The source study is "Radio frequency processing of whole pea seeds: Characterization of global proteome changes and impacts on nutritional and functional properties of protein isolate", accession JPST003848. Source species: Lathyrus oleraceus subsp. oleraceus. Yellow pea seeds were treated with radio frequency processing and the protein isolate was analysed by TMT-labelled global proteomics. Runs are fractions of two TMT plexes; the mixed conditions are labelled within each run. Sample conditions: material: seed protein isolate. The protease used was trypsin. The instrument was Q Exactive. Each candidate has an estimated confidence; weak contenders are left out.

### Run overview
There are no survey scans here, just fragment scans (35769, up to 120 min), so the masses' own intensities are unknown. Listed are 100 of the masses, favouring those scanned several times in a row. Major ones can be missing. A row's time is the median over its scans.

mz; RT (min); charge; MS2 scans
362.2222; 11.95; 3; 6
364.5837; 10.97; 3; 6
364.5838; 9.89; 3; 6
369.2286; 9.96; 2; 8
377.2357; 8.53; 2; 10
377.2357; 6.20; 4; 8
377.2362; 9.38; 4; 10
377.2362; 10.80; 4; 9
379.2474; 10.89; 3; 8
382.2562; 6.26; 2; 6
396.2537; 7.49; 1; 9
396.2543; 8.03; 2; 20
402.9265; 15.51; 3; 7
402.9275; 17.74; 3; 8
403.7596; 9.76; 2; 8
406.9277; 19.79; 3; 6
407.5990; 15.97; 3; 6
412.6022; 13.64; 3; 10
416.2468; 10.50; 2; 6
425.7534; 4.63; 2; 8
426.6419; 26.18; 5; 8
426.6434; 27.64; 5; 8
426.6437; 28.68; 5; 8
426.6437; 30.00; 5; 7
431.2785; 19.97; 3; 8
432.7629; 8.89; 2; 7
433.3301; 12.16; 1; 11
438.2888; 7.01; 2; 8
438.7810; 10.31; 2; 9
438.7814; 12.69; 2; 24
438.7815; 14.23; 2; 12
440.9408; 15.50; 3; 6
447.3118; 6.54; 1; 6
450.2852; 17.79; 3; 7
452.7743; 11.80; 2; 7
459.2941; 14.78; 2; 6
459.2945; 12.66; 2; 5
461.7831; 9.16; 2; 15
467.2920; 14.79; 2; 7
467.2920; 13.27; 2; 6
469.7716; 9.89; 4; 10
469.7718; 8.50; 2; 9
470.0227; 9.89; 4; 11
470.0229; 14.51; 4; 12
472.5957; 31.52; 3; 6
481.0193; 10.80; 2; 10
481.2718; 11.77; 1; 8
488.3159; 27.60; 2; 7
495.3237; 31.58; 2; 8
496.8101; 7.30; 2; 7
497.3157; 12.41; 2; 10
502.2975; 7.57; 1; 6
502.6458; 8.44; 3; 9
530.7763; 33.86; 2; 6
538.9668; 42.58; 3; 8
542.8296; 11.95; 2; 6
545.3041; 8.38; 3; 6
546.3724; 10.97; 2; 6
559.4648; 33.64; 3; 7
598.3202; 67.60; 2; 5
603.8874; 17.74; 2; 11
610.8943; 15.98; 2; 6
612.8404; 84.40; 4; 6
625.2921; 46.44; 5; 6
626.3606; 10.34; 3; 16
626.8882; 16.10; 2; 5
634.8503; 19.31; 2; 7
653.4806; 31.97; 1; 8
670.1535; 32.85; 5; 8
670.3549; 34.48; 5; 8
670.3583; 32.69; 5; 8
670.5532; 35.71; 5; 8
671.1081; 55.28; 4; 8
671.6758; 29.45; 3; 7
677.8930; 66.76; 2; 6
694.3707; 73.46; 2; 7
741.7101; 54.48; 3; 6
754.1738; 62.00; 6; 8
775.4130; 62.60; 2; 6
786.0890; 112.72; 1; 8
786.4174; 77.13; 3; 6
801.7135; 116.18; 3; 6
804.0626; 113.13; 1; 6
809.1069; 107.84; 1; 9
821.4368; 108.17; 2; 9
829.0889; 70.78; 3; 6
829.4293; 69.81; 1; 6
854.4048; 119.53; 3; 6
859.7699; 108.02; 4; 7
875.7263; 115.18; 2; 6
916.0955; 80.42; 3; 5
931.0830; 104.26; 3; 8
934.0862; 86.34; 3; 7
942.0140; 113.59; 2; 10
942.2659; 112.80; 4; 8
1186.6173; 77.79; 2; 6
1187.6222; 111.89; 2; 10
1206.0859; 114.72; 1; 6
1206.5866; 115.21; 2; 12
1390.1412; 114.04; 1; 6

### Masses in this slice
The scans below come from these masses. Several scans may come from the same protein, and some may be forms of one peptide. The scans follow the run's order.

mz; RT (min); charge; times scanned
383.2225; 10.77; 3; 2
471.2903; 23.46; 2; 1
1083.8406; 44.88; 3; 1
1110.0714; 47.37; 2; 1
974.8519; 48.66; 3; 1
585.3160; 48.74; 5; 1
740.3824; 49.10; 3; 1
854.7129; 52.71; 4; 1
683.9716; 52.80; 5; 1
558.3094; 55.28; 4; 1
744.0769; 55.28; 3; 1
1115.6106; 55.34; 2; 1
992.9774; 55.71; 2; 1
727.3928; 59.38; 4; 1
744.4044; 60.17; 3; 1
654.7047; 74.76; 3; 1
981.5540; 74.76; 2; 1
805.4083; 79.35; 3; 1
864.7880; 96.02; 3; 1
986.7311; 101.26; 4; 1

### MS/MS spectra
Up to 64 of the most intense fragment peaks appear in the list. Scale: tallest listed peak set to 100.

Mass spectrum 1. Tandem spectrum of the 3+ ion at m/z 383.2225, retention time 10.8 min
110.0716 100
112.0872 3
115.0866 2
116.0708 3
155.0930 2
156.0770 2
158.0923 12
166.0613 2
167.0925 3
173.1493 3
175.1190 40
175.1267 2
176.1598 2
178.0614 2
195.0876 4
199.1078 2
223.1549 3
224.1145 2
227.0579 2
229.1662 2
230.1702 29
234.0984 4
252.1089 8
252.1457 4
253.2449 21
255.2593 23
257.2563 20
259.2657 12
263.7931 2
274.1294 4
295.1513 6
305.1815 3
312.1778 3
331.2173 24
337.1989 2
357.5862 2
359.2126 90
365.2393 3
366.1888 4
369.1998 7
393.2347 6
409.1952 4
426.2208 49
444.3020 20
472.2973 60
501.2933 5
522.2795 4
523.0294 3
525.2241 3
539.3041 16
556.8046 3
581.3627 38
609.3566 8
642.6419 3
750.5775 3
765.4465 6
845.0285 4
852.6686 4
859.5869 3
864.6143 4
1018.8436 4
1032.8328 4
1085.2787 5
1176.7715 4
Putative peptide: (tmt)-EIHIGGHR
Match confidence: 0.99
Peaks accounted for: 110.0716 (imm H), 359.2126 (b1), 472.2973 (b2), 426.2208 (y4), 175.1190 (y1), 581.3627 (a3), 230.1702 (intact tag), 331.2173 (a1), 444.3020 (a2), 539.3041 (y5), 158.0923 (y1-NH3), 252.1089 (int. GGH), 609.3566 (b3), 369.1998 (y3), 295.1513 (y2-NH3), 195.0876 (int. GH), 522.2795 (y5-NH3), 409.1952 (y4-NH3), 305.1815 (b3^2+), 112.0872 (imm R-NH3), 167.0925 (int. GH-CO), 312.1778 (y2)

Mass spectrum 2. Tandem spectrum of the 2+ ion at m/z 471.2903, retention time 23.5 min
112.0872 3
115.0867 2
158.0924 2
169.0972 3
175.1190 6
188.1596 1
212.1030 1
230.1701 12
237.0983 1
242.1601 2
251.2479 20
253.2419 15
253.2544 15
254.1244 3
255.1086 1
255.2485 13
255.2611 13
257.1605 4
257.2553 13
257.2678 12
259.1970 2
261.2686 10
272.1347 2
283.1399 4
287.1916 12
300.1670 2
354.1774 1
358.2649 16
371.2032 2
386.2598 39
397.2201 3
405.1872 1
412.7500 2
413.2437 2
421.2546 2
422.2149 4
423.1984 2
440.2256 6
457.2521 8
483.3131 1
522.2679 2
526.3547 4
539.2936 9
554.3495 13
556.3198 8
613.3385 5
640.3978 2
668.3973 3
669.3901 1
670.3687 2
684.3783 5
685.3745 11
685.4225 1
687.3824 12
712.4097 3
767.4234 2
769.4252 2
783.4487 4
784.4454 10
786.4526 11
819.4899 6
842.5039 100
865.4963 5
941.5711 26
Putative peptide: (tmt)-GVPANRV
Match confidence: 0.98
Peaks accounted for: 386.2598 (b2), 941.5711 (parent), 358.2649 (a2), 554.3495 (b4), 287.1916 (b1), 230.1701 (intact tag), 539.2936 (y5-NH3), 556.3198 (y5), 526.3547 (a4), 283.1399 (int. PAN), 257.1605 (y2-NH3), 668.3973 (b5), 112.0872 (imm R-NH3), 259.1970 (a1), 371.2032 (y3-NH3), 640.3978 (a5), 412.7500 (b6^2+), 483.3131 (b3)

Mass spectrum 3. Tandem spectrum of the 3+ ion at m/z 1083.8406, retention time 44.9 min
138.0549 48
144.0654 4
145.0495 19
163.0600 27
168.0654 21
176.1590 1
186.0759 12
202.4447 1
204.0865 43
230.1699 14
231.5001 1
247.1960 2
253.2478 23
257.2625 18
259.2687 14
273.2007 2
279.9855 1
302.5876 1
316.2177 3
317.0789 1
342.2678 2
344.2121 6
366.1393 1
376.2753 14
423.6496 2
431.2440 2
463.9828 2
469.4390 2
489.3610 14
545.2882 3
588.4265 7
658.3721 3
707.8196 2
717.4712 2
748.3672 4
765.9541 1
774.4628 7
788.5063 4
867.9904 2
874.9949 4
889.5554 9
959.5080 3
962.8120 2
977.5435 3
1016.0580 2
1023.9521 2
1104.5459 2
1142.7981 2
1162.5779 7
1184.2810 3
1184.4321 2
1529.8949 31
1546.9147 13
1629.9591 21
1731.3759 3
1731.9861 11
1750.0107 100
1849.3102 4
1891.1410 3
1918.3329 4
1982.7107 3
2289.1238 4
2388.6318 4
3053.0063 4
Putative peptide: (tmt)-NSN(HexNAc2Hex8)ITAEVLK(tmt)
Match confidence: 0.90
Peaks accounted for: 1750.0107 (Y1), 138.0549 (ox HexNAc fragment), 204.0865 (ox HexNAc), 168.0654 (ox HexNAc-2H2O), 489.3610 (y2), 376.2753 (y1), 230.1699 (intact tag), 1546.9147 (Y0), 186.0759 (ox HexNAc-H2O), 889.5554 (y6), 588.4265 (y3), 344.2121 (b1), 788.5063 (y5), 144.0654 (ox HexNAc fragment), 959.5080 (b7), 316.2177 (a1), 658.3721 (b4), 545.2882 (b3), 431.2440 (b2), 717.4712 (y4), 366.1393 (ox HexHexNAc)

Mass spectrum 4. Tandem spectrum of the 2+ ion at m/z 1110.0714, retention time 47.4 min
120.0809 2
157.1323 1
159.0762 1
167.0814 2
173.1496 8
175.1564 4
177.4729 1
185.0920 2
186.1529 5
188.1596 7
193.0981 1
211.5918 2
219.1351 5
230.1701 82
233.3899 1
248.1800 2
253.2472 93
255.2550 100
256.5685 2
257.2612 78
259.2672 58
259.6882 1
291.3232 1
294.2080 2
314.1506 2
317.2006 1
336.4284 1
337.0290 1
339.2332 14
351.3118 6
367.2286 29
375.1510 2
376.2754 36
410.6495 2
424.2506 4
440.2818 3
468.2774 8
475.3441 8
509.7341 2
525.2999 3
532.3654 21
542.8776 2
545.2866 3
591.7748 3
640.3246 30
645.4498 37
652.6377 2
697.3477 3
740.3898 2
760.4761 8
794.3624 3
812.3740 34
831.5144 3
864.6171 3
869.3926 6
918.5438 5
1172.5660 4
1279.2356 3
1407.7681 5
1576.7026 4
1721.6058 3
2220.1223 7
Putative peptide: (tmt)-HTGDGDGPSFTSADLGVK(tmt)
Match confidence: 0.99
Peaks accounted for: 230.1701 (intact tag), 645.4498 (y4), 376.2754 (y1), 812.3740 (b6), 640.3246 (b4), 367.2286 (b1), 532.3654 (y3), 339.2332 (a1), 468.2774 (b2), 475.3441 (y2), 760.4761 (y5), 869.3926 (b7), 1407.7681 (y12), 918.5438 (y7), 697.3477 (b5), 440.2818 (a2), 525.2999 (b3), 831.5144 (y6), 794.3624 (b6-H2O), 591.7748 (b10-H2O^2+), 120.0809 (imm F), 375.1510 (int. TSAD)

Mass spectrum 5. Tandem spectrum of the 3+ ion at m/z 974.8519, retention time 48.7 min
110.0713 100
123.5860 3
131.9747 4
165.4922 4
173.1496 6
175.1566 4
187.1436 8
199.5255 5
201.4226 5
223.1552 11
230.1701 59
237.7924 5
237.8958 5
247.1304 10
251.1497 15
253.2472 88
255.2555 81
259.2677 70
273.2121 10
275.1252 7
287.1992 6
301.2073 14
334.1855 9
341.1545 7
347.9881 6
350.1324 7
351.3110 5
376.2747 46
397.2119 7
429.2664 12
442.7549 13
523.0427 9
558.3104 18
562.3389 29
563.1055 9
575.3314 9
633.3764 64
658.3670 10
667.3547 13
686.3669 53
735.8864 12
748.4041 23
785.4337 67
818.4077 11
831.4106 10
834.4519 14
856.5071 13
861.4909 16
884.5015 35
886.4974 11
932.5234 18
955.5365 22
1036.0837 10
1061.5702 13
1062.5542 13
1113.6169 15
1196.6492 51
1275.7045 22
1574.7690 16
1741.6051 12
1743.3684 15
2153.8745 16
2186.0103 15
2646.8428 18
Putative peptide: (tmt)-AQEQVVAGTM(ox)HHLTIEAIDAGEK(tmt)
Match confidence: 0.99
Peaks accounted for: 110.0713 (imm H), 785.4337 (b5), 633.3764 (y4), 230.1701 (intact tag), 686.3669 (b4), 1196.6492 (b10-CH4SO), 376.2747 (y1), 884.5015 (b6), 562.3389 (y3), 748.4041 (y5), 955.5365 (b7), 1275.7045 (y10), 932.5234 (y7), 558.3104 (b3), 861.4909 (y6), 251.1497 (int. HL), 1113.6169 (b9), 301.2073 (b1), 856.5071 (a6), 1061.5702 (y8), 429.2664 (b2), 223.1552 (int. HL-CO), 273.2121 (a1), 247.1304 (int. HH-CO), 275.1252 (int. HH)

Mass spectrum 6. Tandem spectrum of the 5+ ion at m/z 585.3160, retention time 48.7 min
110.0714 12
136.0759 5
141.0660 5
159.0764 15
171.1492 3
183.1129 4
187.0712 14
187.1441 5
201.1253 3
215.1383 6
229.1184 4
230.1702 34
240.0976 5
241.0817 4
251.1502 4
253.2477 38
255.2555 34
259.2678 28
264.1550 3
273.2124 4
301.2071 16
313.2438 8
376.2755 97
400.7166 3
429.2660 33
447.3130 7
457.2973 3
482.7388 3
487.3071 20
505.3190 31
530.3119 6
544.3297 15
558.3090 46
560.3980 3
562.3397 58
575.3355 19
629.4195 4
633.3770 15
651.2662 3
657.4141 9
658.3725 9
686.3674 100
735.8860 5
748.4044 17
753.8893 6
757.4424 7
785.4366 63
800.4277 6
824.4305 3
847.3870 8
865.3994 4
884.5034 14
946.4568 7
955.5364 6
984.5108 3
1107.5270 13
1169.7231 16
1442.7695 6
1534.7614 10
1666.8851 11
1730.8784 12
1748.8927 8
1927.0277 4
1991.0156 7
Same neutral mass as scan 5, at another charge and at about the same time. Recurring here: that scan's b4, b5, b6, b7, y1, y3, y4 and y5.
Putative peptide: (tmt)-AQEQVVAGTM(ox)HHLTIEAIDAGEK(tmt)
Match confidence: 0.99
Peaks accounted for: 686.3674 (b4), 376.2755 (y1), 785.4366 (b5), 562.3397 (y3), 558.3090 (b3), 230.1702 (intact tag), 429.2660 (b2), 505.3190 (y2), 487.3071 (y2-H2O), 748.4044 (y5), 301.2071 (b1), 633.3770 (y4), 159.0764 (int. GT), 544.3297 (y3-H2O), 884.5034 (b6), 187.0712 (int. DA), 1730.8784 (b14-H2O), 110.0714 (imm H), 1534.7614 (b12), 658.3725 (a4), 1748.8927 (b14), 1991.0156 (b16), 757.4424 (a5), 530.3119 (a3), 215.1383 (int. LT), 955.5364 (b7), 141.0660 (int. GT-H2O), 187.1441 (int. LT-CO), 229.1184 (int. ID), 251.1502 (int. HL), 273.2124 (a1), 1927.0277 (b16-CH4SO), 201.1253 (int. ID-CO), 984.5108 (y16^2+), 824.4305 (b13^2+)

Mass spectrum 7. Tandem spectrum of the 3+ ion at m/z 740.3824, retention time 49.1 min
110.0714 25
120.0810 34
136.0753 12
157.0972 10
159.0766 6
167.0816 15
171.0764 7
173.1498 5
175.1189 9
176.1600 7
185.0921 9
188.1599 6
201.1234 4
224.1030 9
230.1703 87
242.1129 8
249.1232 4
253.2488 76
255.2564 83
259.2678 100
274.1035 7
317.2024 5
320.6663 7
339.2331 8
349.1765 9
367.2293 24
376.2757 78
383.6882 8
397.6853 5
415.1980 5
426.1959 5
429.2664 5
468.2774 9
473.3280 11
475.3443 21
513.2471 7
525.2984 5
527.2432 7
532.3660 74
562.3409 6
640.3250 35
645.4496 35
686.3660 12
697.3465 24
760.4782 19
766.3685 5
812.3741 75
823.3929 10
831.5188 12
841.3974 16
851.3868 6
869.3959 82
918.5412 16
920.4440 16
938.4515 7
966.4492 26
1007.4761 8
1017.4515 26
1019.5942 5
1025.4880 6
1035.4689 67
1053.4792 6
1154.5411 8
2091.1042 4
The same neutral mass as scan 4, at another charge, but 2 min later. Shared peaks include that scan's b7, y1, y2, y3, y4, y5, y6 and y7.
Putative peptide: (tmt)-HTGDGDGPSFTSADLGVK(tmt)
Match confidence: 0.99
Peaks accounted for: 230.1703 (intact tag), 869.3959 (b7), 376.2757 (y1), 812.3741 (b6), 532.3660 (y3), 1035.4689 (b9-H2O), 640.3250 (b4), 645.4496 (y4), 120.0810 (imm F), 966.4492 (b8), 110.0714 (imm H), 367.2293 (b1), 697.3465 (b5), 475.3443 (y2), 760.4782 (y5), 841.3974 (a7), 918.5412 (y7), 167.0816 (int. PS-H2O), 831.5188 (y6), 157.0972 (int. GV), 349.1765 (b5^2+), 185.0921 (int. PS), 224.1030 (int. GPS-H2O), 468.2774 (b2), 339.2331 (a1), 242.1129 (int. GPS), 938.4515 (a8), 527.2432 (b9^2+), 274.1035 (int. TGD), 320.6663 (b4^2+), 1053.4792 (b9), 1025.4880 (a9), 851.3868 (b7-H2O), 159.0766 (int. TG), 525.2984 (b3), 426.1959 (b7-H2O^2+), 1019.5942 (y8), 397.6853 (b6-H2O^2+), 249.1232 (int. FT)

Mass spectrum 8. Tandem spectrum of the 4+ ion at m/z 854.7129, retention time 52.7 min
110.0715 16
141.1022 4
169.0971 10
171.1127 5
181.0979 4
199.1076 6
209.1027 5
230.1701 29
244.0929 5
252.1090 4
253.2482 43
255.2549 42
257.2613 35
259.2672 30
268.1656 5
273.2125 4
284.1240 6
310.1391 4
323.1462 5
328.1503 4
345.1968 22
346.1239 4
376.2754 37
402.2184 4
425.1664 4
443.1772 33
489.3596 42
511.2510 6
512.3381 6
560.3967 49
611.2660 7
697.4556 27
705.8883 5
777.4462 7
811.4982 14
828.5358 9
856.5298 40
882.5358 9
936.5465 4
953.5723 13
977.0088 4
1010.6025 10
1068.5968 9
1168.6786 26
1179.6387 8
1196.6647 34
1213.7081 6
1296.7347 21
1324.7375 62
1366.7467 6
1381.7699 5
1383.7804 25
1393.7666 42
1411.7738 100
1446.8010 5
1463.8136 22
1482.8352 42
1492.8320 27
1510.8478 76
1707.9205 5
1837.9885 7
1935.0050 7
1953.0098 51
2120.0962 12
Putative peptide: (tmt)-DGPK(tmt)PGWQSVPTEDPAVQDAANHAIK(tmt)
Match confidence: 0.99
Peaks accounted for: 1411.7738 (b9), 1510.8478 (b10), 1324.7375 (b8), 1953.0098 (b14), 560.3967 (y3), 1393.7666 (b9-H2O), 489.3596 (y2), 856.5298 (b4), 376.2754 (y1), 443.1772 (int. PTED), 230.1701 (intact tag), 697.4556 (y4), 1492.8320 (b10-H2O), 1383.7804 (a9), 345.1968 (b1), 1463.8136 (y12), 110.0715 (imm H), 811.4982 (y5), 953.5723 (b5), 1010.6025 (b6), 169.0971 (int. PA), 828.5358 (a4), 1068.5968 (y8), 882.5358 (y6), 1837.9885 (b13), 1935.0050 (b14-H2O), 611.2660 (int. PTEDPA), 512.3381 (int. GPK(tmt)), 199.1076 (int. PT), 284.1240 (int. DPA), 511.2510 (int. PAVQD), 171.1127 (int. AV), 244.0929 (int. QD), 209.1027 (int. HA), 1446.8010 (y12-NH3), 323.1462 (int. ANH), 268.1656 (int. PAV), 328.1503 (int. PTE), 181.0979 (int. PT-H2O), 310.1391 (int. PTE-H2O), 346.1239 (int. TED), 252.1090 (int. NH), 977.0088 (b14^2+), 141.1022 (int. PA-CO), 936.5465 (b5-NH3), 402.2184 (b2)

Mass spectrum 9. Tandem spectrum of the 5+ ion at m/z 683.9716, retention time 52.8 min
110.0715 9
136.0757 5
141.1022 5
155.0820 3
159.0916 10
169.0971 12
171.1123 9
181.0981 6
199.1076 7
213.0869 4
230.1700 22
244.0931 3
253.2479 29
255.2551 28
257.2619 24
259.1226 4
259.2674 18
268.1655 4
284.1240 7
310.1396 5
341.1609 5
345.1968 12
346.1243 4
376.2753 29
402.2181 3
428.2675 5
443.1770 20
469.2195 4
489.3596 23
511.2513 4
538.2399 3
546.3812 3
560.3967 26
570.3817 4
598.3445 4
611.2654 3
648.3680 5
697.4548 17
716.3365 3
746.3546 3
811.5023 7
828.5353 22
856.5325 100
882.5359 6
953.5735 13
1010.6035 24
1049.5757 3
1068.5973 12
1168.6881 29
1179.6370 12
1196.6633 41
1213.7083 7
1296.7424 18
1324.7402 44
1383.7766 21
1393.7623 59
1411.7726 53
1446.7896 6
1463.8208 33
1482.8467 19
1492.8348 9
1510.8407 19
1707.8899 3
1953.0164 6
The same neutral mass as scan 8, in a different charge state and at about the same time. Shared peaks include scan 8's y1, y2, y3, y4, y5, y6, y8 and y12.
Putative peptide: (tmt)-DGPK(tmt)PGWQSVPTEDPAVQDAANHAIK(tmt)
Match confidence: 0.99
Peaks accounted for: 856.5325 (b4), 1393.7623 (b9-H2O), 1411.7726 (b9), 1324.7402 (b8), 1463.8208 (y12), 376.2753 (y1), 560.3967 (y3), 1010.6035 (b6), 489.3596 (y2), 828.5353 (a4), 230.1700 (intact tag), 1383.7766 (a9), 443.1770 (int. PTED), 1510.8407 (b10), 1482.8467 (a10), 1296.7424 (a8), 697.4548 (y4), 953.5735 (b5), 345.1968 (b1), 1068.5973 (y8), 169.0971 (int. PA), 159.0916 (imm W), 110.0715 (imm H), 1492.8348 (b10-H2O), 171.1123 (int. AV), 284.1240 (int. DPA), 811.5023 (y5), 199.1076 (int. PT), 882.5359 (y6), 181.0981 (int. PT-H2O), 1953.0164 (b14), 1446.7896 (y12-NH3), 341.1609 (int. PGW), 648.3680 (y10^2+), 141.1022 (int. PA-CO), 511.2513 (int. PAVQD), 268.1655 (int. PAV), 346.1243 (int. TED), 213.0869 (int. DP), 469.2195 (int. PGWQ), 244.0931 (int. QD), 402.2181 (b2), 611.2654 (int. PTEDPA), 1707.8899 (y14), 155.0820 (int. GP)

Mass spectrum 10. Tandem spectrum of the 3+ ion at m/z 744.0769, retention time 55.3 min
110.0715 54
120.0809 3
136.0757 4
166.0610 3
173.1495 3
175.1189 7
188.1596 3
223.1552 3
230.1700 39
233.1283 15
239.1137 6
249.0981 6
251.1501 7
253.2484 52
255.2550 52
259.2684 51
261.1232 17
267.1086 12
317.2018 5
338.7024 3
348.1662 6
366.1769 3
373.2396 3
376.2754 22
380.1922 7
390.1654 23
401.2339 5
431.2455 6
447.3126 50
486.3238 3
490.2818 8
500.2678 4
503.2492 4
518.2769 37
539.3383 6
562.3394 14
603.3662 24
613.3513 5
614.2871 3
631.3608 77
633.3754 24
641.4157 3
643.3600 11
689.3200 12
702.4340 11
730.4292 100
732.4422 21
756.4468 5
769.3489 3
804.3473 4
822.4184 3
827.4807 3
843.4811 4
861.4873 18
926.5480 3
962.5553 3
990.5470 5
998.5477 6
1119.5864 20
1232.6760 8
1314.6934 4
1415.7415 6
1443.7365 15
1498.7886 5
Putative peptide: (tmt)-SNSLVPYELHEVADAK(tmt)
Match confidence: 0.99
Peaks accounted for: 730.4292 (b5), 631.3608 (b4), 110.0715 (imm H), 447.3126 (y2), 230.1700 (intact tag), 518.2769 (b3), 633.3754 (y4), 603.3662 (a4), 390.1654 (int. PYE), 376.2754 (y1), 732.4422 (y5), 1119.5864 (b8), 861.4873 (y6), 261.1232 (int. PY), 233.1283 (int. PY-CO), 562.3394 (y3), 267.1086 (int. HE), 702.4340 (a5), 490.2818 (a3), 1232.6760 (b9), 380.1922 (int. ELH), 251.1501 (int. LH), 239.1137 (int. HE-CO), 431.2455 (b2), 249.0981 (int. HE-H2O), 998.5477 (y7), 348.1662 (int. HEV-H2O), 613.3513 (b4-H2O), 317.2018 (b1), 990.5470 (b7), 843.4811 (y6-H2O), 500.2678 (b3-H2O), 136.0757 (imm Y), 503.2492 (int. PYEL), 769.3489 (int. PYELHE), 223.1552 (int. LH-CO), 366.1769 (int. HEV), 962.5553 (a7), 827.4807 (b6)

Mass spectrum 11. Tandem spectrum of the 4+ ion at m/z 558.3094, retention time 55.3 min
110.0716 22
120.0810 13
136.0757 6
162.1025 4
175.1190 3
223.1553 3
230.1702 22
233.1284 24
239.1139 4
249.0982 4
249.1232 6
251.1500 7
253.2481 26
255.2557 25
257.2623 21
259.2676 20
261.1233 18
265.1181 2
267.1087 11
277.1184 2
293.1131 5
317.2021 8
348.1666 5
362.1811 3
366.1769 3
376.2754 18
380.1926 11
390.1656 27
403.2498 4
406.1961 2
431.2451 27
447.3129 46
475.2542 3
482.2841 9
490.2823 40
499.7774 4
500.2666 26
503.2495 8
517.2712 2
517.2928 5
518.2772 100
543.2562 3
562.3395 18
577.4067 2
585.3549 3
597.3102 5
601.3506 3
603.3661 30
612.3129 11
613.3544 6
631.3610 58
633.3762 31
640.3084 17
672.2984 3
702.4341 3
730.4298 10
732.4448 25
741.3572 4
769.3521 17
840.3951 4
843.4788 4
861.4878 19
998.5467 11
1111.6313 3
The same neutral mass as scan 10, in a different charge state and at about the same time. Recurring here: scan 10's b5, y1, y2, y3, y4, y5, y6 and y7.
Putative peptide: (tmt)-SNSLVPYELHEVADAK(tmt)
Match confidence: 0.99
Peaks accounted for: 518.2772 (b3), 631.3610 (b4), 447.3129 (y2), 490.2823 (a3), 633.3762 (y4), 603.3661 (a4), 390.1656 (int. PYE), 431.2451 (b2), 500.2666 (b3-H2O), 732.4448 (y5), 233.1284 (int. PY-CO), 110.0716 (imm H), 230.1702 (intact tag), 861.4878 (y6), 562.3395 (y3), 261.1233 (int. PY), 376.2754 (y1), 640.3084 (int. PYELH), 769.3521 (int. PYELHE), 267.1087 (int. HE), 998.5467 (y7), 380.1926 (int. ELH), 730.4298 (b5), 503.2495 (int. PYEL), 317.2021 (b1), 251.1500 (int. LH), 136.0757 (imm Y), 613.3544 (b4-H2O), 293.1131 (int. YE), 348.1666 (int. HEV-H2O), 499.7774 (y7^2+), 239.1139 (int. HE-CO), 249.0982 (int. HE-H2O), 843.4788 (y6-H2O), 403.2498 (a2), 366.1769 (int. HEV), 702.4341 (a5), 223.1553 (int. LH-CO), 362.1811 (int. ELH-H2O), 543.2562 (int. YELH), 1111.6313 (y8), 265.1181 (int. YE-CO), 406.1961 (int. YEL)

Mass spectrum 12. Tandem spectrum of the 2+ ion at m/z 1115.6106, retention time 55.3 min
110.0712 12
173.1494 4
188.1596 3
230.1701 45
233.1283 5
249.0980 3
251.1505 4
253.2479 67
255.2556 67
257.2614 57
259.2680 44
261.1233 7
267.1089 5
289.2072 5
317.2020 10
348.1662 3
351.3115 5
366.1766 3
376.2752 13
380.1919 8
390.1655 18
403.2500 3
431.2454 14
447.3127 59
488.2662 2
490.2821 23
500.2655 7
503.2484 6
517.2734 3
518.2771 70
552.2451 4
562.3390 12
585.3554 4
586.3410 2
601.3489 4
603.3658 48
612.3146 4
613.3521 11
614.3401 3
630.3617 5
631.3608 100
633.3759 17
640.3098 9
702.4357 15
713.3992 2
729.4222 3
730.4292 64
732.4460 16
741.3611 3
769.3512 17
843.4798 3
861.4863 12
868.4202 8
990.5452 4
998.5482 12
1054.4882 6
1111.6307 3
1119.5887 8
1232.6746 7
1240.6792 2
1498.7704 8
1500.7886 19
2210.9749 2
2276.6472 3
The same neutral mass as scan 11, in a different charge state and at about the same time. Recurring here: that scan's y1, y2, y3, y4, y5, y6, y7 and y8.
Putative peptide: (tmt)-SNSLVPYELHEVADAK(tmt)
Match confidence: 0.99
Peaks accounted for: 631.3608 (b4), 518.2771 (b3), 730.4292 (b5), 447.3127 (y2), 603.3658 (a4), 230.1701 (intact tag), 490.2821 (a3), 1500.7886 (y11), 390.1655 (int. PYE), 769.3512 (int. PYELHE), 633.3759 (y4), 732.4460 (y5), 702.4357 (a5), 431.2454 (b2), 376.2752 (y1), 998.5482 (y7), 861.4863 (y6), 562.3390 (y3), 110.0712 (imm H), 613.3521 (b4-H2O), 317.2020 (b1), 640.3098 (int. PYELH), 380.1919 (int. ELH), 1119.5887 (b8), 1498.7704 (b11), 500.2655 (b3-H2O), 1232.6746 (b9), 261.1233 (int. PY), 503.2484 (int. PYEL), 289.2072 (a1), 267.1089 (int. HE), 233.1283 (int. PY-CO), 251.1505 (int. LH), 990.5452 (b7), 403.2500 (a2), 1111.6307 (y8), 249.0980 (int. HE-H2O), 366.1766 (int. HEV), 348.1662 (int. HEV-H2O), 614.3401 (b4-NH3), 843.4798 (y6-H2O), 713.3992 (b5-NH3), 1240.6792 (y9)

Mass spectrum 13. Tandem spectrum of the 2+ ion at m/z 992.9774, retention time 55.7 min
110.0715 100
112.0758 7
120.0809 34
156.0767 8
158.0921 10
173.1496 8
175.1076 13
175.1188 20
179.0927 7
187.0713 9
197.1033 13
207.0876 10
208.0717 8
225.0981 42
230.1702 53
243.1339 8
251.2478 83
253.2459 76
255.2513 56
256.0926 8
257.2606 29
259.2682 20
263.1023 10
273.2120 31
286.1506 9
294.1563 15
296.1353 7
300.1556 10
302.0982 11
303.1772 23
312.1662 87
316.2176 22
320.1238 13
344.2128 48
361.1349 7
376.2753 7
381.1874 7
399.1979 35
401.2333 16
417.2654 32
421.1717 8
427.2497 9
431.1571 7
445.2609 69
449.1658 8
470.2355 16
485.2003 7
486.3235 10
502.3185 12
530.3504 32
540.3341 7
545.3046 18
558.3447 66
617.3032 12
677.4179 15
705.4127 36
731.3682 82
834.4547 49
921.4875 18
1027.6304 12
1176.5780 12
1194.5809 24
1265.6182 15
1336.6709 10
Putative peptide: no peptide assigned

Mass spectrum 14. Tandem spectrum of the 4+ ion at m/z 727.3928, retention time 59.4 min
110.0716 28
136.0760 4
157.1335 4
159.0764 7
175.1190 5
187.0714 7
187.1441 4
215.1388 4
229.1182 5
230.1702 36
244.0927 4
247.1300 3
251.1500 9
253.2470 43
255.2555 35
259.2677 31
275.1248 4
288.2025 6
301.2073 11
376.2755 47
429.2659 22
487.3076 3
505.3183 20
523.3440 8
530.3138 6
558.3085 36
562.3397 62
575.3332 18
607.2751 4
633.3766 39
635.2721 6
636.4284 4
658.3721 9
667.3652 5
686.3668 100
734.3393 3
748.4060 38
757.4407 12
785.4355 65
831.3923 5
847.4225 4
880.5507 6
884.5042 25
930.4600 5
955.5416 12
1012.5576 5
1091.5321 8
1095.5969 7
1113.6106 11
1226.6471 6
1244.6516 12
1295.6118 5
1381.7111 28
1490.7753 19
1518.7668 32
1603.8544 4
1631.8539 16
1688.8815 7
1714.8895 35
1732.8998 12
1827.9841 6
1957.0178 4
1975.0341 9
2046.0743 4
Compared with scan 5, this peptide measures about 15.99 Da lighter. Shared peaks include that scan's b5, b6, b7, b9, y1, y3, y4 and y5.
Putative peptide: (tmt)-AQEQVVAGTMHHLTIEAIDAGEK(tmt)
Match confidence: 0.99
Peaks accounted for: 686.3668 (b4), 785.4355 (b5), 562.3397 (y3), 376.2755 (y1), 633.3766 (y4), 748.4060 (y5), 230.1702 (intact tag), 558.3085 (b3), 1714.8895 (b14-H2O), 1518.7668 (b12), 110.0716 (imm H), 1381.7111 (b11), 884.5042 (b6), 429.2659 (b2), 505.3183 (y2), 1490.7753 (a12), 1631.8539 (b13), 757.4407 (a5), 955.5416 (b7), 1732.8998 (b14), 1244.6516 (b10), 1113.6106 (b9), 301.2073 (b1), 1975.0341 (b16), 658.3721 (a4), 251.1500 (int. HL), 187.0714 (int. DA), 159.0764 (int. GT), 1095.5969 (b9-H2O), 1827.9841 (b15-H2O), 530.3138 (a3), 1226.6471 (b10-H2O), 229.1182 (int. ID), 1012.5576 (b8), 187.1441 (int. LT-CO), 275.1248 (int. HH), 2046.0743 (b17), 1603.8544 (a13), 1957.0178 (b16-H2O), 215.1388 (int. LT), 244.0927 (int. DAG), 487.3076 (y2-H2O), 247.1300 (int. HH-CO)

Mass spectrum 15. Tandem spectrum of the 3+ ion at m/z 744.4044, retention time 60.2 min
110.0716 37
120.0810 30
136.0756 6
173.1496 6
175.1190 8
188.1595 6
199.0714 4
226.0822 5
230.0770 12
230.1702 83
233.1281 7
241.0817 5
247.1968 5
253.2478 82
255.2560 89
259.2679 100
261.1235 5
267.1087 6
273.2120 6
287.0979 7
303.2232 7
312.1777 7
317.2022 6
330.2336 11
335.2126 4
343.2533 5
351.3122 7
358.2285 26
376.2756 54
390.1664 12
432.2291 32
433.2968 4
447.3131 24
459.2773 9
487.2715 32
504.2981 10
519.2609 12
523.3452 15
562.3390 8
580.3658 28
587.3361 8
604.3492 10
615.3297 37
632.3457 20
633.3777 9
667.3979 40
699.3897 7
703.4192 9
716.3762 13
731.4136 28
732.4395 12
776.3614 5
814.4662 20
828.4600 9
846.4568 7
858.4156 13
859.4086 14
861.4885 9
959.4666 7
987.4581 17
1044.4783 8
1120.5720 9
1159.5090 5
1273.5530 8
Against scan 10, this peptide measures about 0.98 Da heavier. The peaks in common include that scan's b1, y1, y2, y3, y4, y5 and y6. Moved by the same mass: scan 10's b2 to 432.2291, b3 to 519.2609, b4 to 632.3457, b5 to 731.4136, b6 to 828.4600.
Putative peptide: (tmt)-SN(deam)SLVPYELHEVADAK(tmt)
Match confidence: 0.99
Peaks accounted for: 230.1702 (intact tag), 376.2756 (y1), 110.0716 (imm H), 432.2291 (b2), 731.4136 (b5), 447.3131 (y2), 632.3457 (b4), 519.2609 (b3), 390.1664 (int. PYE), 732.4395 (y5), 604.3492 (a4), 828.4600 (b6), 1120.5720 (b8), 861.4885 (y6), 633.3777 (y4), 703.4192 (a5), 562.3390 (y3), 136.0756 (imm Y), 317.2022 (b1)

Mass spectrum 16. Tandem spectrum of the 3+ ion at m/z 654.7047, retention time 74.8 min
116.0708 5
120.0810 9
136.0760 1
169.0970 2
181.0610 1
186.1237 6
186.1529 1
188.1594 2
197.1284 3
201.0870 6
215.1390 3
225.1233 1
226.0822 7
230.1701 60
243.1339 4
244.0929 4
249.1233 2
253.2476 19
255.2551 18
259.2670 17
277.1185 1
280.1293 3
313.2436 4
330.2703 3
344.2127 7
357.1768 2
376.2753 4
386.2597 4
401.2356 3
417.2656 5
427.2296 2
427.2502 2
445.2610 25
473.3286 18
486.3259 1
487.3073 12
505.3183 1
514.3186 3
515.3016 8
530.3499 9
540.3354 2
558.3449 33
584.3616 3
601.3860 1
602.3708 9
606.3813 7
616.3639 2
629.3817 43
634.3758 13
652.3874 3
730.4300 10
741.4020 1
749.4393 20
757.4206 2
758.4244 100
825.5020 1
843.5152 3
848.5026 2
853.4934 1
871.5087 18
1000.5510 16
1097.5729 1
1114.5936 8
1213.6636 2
Putative peptide: (tmt)-NTIAEIENVFEK(tmt)P
Match confidence: 0.99
Peaks accounted for: 758.4244 (b5), 230.1701 (intact tag), 629.3817 (b4), 558.3449 (b3), 445.2610 (b2), 749.4393 (y4), 473.3286 (y2), 871.5087 (b6), 1000.5510 (b7), 634.3758 (int. FEK(tmt)), 487.3073 (int. EK(tmt)), 730.4300 (a5), 530.3499 (a3), 602.3708 (y3), 120.0810 (imm F), 1114.5936 (b8), 344.2127 (b1), 226.0822 (int. EN-H2O), 201.0870 (int. AE), 417.2656 (a2), 116.0708 (y1), 243.1339 (int. EI), 244.0929 (int. EN), 215.1390 (int. TI), 584.3616 (y3-H2O), 197.1284 (int. TI-H2O), 843.5152 (a6), 540.3354 (b3-H2O), 427.2502 (b2-H2O), 848.5026 (y5), 1213.6636 (b9), 249.1233 (int. FE-CO), 357.1768 (int. IEN), 616.3639 (int. FEK(tmt)-H2O), 601.3860 (a4), 741.4020 (b5-NH3), 225.1233 (int. EI-H2O), 277.1185 (int. FE), 853.4934 (b6-H2O), 1097.5729 (b8-NH3)

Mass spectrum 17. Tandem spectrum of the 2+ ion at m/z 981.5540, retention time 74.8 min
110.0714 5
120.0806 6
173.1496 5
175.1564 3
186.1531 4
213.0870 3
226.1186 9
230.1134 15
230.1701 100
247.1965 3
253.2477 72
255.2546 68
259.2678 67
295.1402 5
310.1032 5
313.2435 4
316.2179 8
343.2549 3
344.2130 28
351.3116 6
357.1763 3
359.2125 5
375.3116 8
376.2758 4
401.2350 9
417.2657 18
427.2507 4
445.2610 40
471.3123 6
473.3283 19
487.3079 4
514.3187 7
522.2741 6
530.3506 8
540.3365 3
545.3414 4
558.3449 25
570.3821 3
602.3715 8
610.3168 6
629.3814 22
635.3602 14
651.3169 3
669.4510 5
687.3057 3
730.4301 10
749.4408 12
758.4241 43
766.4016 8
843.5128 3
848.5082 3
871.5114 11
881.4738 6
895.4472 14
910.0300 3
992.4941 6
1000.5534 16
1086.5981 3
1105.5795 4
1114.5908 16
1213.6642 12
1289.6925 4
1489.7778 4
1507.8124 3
Same neutral mass as scan 16, at another charge and at about the same time. The peaks in common include that scan's b6, b7, b8, b9, y2, y3, y4 and y5.
Putative peptide: (tmt)-NTIAEIENVFEK(tmt)P
Match confidence: 0.99
Peaks accounted for: 230.1701 (intact tag), 758.4241 (b5), 445.2610 (b2), 344.2130 (b1), 558.3449 (b3), 629.3814 (b4), 473.3283 (y2), 417.2657 (a2), 1000.5534 (b7), 1114.5908 (b8), 1213.6642 (b9), 749.4408 (y4), 871.5114 (b6), 730.4301 (a5), 316.2179 (a1), 530.3506 (a3), 602.3715 (y3), 120.0806 (imm F), 427.2507 (b2-H2O), 1489.7778 (b11), 848.5082 (y5), 1086.5981 (a8), 357.1763 (int. IEN), 540.3365 (b3-H2O), 843.5128 (a6)

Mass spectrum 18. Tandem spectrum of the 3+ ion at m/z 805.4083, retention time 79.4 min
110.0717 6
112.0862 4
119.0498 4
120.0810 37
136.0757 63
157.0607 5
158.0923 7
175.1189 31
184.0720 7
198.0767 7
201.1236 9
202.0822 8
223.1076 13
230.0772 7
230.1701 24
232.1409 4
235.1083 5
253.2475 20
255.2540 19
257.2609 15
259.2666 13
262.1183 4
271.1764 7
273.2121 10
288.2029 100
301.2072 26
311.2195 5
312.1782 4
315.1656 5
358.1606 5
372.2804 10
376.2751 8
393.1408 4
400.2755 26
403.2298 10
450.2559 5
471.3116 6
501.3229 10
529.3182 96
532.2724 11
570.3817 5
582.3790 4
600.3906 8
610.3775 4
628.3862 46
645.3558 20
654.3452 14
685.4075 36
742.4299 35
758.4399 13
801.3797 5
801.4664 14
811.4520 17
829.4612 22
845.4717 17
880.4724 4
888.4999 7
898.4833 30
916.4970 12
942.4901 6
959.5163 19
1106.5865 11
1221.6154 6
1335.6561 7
Putative peptide: (tmt)-AVEVGGSSYNDFNSLIEDLR
Match confidence: 0.99
Peaks accounted for: 288.2029 (y2), 529.3182 (b3), 136.0757 (imm Y), 628.3862 (b4), 120.0810 (imm F), 685.4075 (b5), 742.4299 (b6), 175.1189 (y1), 898.4833 (b8-H2O), 400.2755 (b2), 301.2072 (b1), 230.1701 (intact tag), 829.4612 (b7), 645.3558 (y5), 959.5163 (y8), 811.4520 (b7-H2O), 845.4717 (y7), 801.4664 (a7), 758.4399 (y6), 916.4970 (b8), 532.2724 (y4), 1106.5865 (y9), 403.2298 (y3), 501.3229 (a3), 273.2121 (a1), 372.2804 (a2), 201.1236 (int. SL), 202.0822 (int. NS), 600.3906 (a4), 158.0923 (y1-NH3), 888.4999 (a8), 230.0772 (int. ND), 184.0720 (int. NS-H2O), 1335.6561 (y11), 271.1764 (y2-NH3), 942.4901 (y8-NH3), 1221.6154 (y10), 315.1656 (int. NSL), 358.1606 (int. IED), 610.3775 (b4-H2O), 112.0862 (imm R-NH3), 262.1183 (int. FN), 393.1408 (int. YND)

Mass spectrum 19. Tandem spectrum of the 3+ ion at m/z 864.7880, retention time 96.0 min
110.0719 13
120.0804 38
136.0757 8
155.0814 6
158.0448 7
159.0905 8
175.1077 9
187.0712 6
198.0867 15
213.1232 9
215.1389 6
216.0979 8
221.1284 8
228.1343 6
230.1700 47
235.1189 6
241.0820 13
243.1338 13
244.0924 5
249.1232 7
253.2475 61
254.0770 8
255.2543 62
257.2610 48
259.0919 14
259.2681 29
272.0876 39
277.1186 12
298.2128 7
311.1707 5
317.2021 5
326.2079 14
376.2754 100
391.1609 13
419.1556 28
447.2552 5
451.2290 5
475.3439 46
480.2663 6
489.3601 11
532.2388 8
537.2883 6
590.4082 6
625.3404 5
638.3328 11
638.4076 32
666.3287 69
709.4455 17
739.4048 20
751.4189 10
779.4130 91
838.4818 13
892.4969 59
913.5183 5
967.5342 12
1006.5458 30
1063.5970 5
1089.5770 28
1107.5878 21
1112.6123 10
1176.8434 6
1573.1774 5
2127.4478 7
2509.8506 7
Putative peptide: (tmt)-SYGEIINTFEELEEAYVK(tmt)
Match confidence: 0.99
Peaks accounted for: 376.2754 (y1), 779.4130 (b5), 666.3287 (b4), 892.4969 (b6), 230.1700 (intact tag), 475.3439 (y2), 120.0804 (imm F), 638.4076 (y3), 1006.5458 (b7), 1089.5770 (b8-H2O), 1107.5878 (b8), 709.4455 (y4), 198.0867 (int. NT-H2O), 259.0919 (int. EE), 241.0820 (int. EE-H2O), 243.1338 (int. EI), 838.4818 (y5), 277.1186 (int. FE), 967.5342 (y6), 638.3328 (a4), 751.4189 (a5), 136.0757 (imm Y), 216.0979 (int. NT), 221.1284 (int. TF-CO), 249.1232 (int. TF), 215.1389 (int. EI-CO), 480.2663 (b2), 187.0712 (int. GE), 537.2883 (b3), 228.1343 (int. IN), 317.2021 (b1)

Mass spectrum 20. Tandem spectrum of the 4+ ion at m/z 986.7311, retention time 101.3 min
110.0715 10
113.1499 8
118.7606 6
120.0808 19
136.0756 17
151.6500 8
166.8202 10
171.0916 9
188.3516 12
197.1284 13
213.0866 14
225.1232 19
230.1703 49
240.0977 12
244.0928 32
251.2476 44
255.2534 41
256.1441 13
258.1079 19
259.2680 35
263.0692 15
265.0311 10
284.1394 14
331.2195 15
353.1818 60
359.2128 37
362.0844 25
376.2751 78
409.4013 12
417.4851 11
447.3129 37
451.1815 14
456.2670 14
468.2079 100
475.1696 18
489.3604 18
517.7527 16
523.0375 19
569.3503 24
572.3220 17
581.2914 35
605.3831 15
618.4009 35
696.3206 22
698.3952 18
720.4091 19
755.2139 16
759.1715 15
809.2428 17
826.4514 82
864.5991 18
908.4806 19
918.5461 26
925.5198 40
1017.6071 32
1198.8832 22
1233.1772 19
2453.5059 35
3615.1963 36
Putative peptide: [+229.1629]-EPLEQVLEQEQPDC[+45.9877]LVADM[+15.9949]FFPWSTDSAAK[+229.1629]
Match confidence: 0.90
Peaks accounted for: 826.4514 (b5), 376.2751 (y1), 230.1703 (intact tag), 925.5198 (b6), 359.2128 (b1), 447.3129 (y2), 362.0844 (int. PDC[+45.9877]), 569.3503 (b3), 120.0808 (imm F), 720.4091 (y5), 908.4806 (y7), 698.3952 (b4), 475.1696 (int. PDC[+45.9877]L), 331.2195 (a1), 605.3831 (y4), 456.2670 (b2)

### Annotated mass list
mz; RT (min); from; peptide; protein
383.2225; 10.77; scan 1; (tmt)-EIHIGGHR; Uncharacterized protein (A0A9D4WDY2)
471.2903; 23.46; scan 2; (tmt)-GVPANRV; Uncharacterized protein (A0A9D4WDY2)
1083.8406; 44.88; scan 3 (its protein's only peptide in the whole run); (tmt)-NSN(HexNAc2Hex8)ITAEVLK(tmt); a variant or close relative of Cyclase-like protein 2 (A0A9D4WE86) (rests on one peptide)
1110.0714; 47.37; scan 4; (tmt)-HTGDGDGPSFTSADLGVK(tmt); Cysteine proteinase inhibitor (A0A9D4XGY3)
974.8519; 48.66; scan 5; (tmt)-AQEQVVAGTM(ox)HHLTIEAIDAGEK(tmt); Cysteine proteinase inhibitor (A0A9D4XGY3)
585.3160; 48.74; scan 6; (tmt)-AQEQVVAGTM(ox)HHLTIEAIDAGEK(tmt); Cysteine proteinase inhibitor (A0A9D4XGY3)
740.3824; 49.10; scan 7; (tmt)-HTGDGDGPSFTSADLGVK(tmt); Cysteine proteinase inhibitor (A0A9D4XGY3)
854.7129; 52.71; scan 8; (tmt)-DGPK(tmt)PGWQSVPTEDPAVQDAANHAIK(tmt); Cysteine proteinase inhibitor (A0A9D4XGY3)
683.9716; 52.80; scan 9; (tmt)-DGPK(tmt)PGWQSVPTEDPAVQDAANHAIK(tmt); Cysteine proteinase inhibitor (A0A9D4XGY3)
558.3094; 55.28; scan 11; (tmt)-SNSLVPYELHEVADAK(tmt); Cysteine proteinase inhibitor (A0A9D4XGY3)
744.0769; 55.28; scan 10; (tmt)-SNSLVPYELHEVADAK(tmt); Cysteine proteinase inhibitor (A0A9D4XGY3)
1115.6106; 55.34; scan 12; (tmt)-SNSLVPYELHEVADAK(tmt); Cysteine proteinase inhibitor (A0A9D4XGY3)
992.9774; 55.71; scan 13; unlabelled; -
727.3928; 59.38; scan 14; (tmt)-AQEQVVAGTMHHLTIEAIDAGEK(tmt); Cysteine proteinase inhibitor (A0A9D4XGY3)
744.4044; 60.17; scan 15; (tmt)-SN(deam)SLVPYELHEVADAK(tmt); Cysteine proteinase inhibitor (A0A9D4XGY3)
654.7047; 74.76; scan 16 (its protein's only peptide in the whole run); (tmt)-NTIAEIENVFEK(tmt)P; Tubulin-specific chaperone A (A0A9D4Y4N1) (rests on one peptide)
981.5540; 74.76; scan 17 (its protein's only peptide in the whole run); (tmt)-NTIAEIENVFEK(tmt)P; Tubulin-specific chaperone A (A0A9D4Y4N1) (rests on one peptide)
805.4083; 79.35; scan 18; (tmt)-AVEVGGSSYNDFNSLIEDLR; Glycosyltransferase (A0A9D4ZWD0)
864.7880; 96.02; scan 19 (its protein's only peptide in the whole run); (tmt)-SYGEIINTFEELEEAYVK(tmt); Glycosyltransferase (A0A9D4XNS6) (rests on one peptide)
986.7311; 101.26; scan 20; [+229.1629]-EPLEQVLEQEQPDC[+45.9877]LVADM[+15.9949]FFPWSTDSAAK[+229.1629]; Glycosyltransferase (A0A9D4ZWD0)

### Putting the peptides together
- Scans 1 and 2: 2 peptides of Uncharacterized protein (KIW84_064889, A0A9D4WDY2). These scans cover residues 107-114 and 171-177 of its 177 residues.
- Scans 4, 5, 6, 7, 8, 9, 10, 11, 12, 14 and 15: 4 peptides of Cysteine proteinase inhibitor (KIW84_044763, A0A9D4XGY3). These scans cover residues 88-110, 133-150, 152-177 and 183-198 of its 245 residues.
- Scans 18 and 20: 2 peptides of Glycosyltransferase (KIW84_073258, A0A9D4ZWD0). These scans cover residues 102-131 and 458-477 of its 481 residues.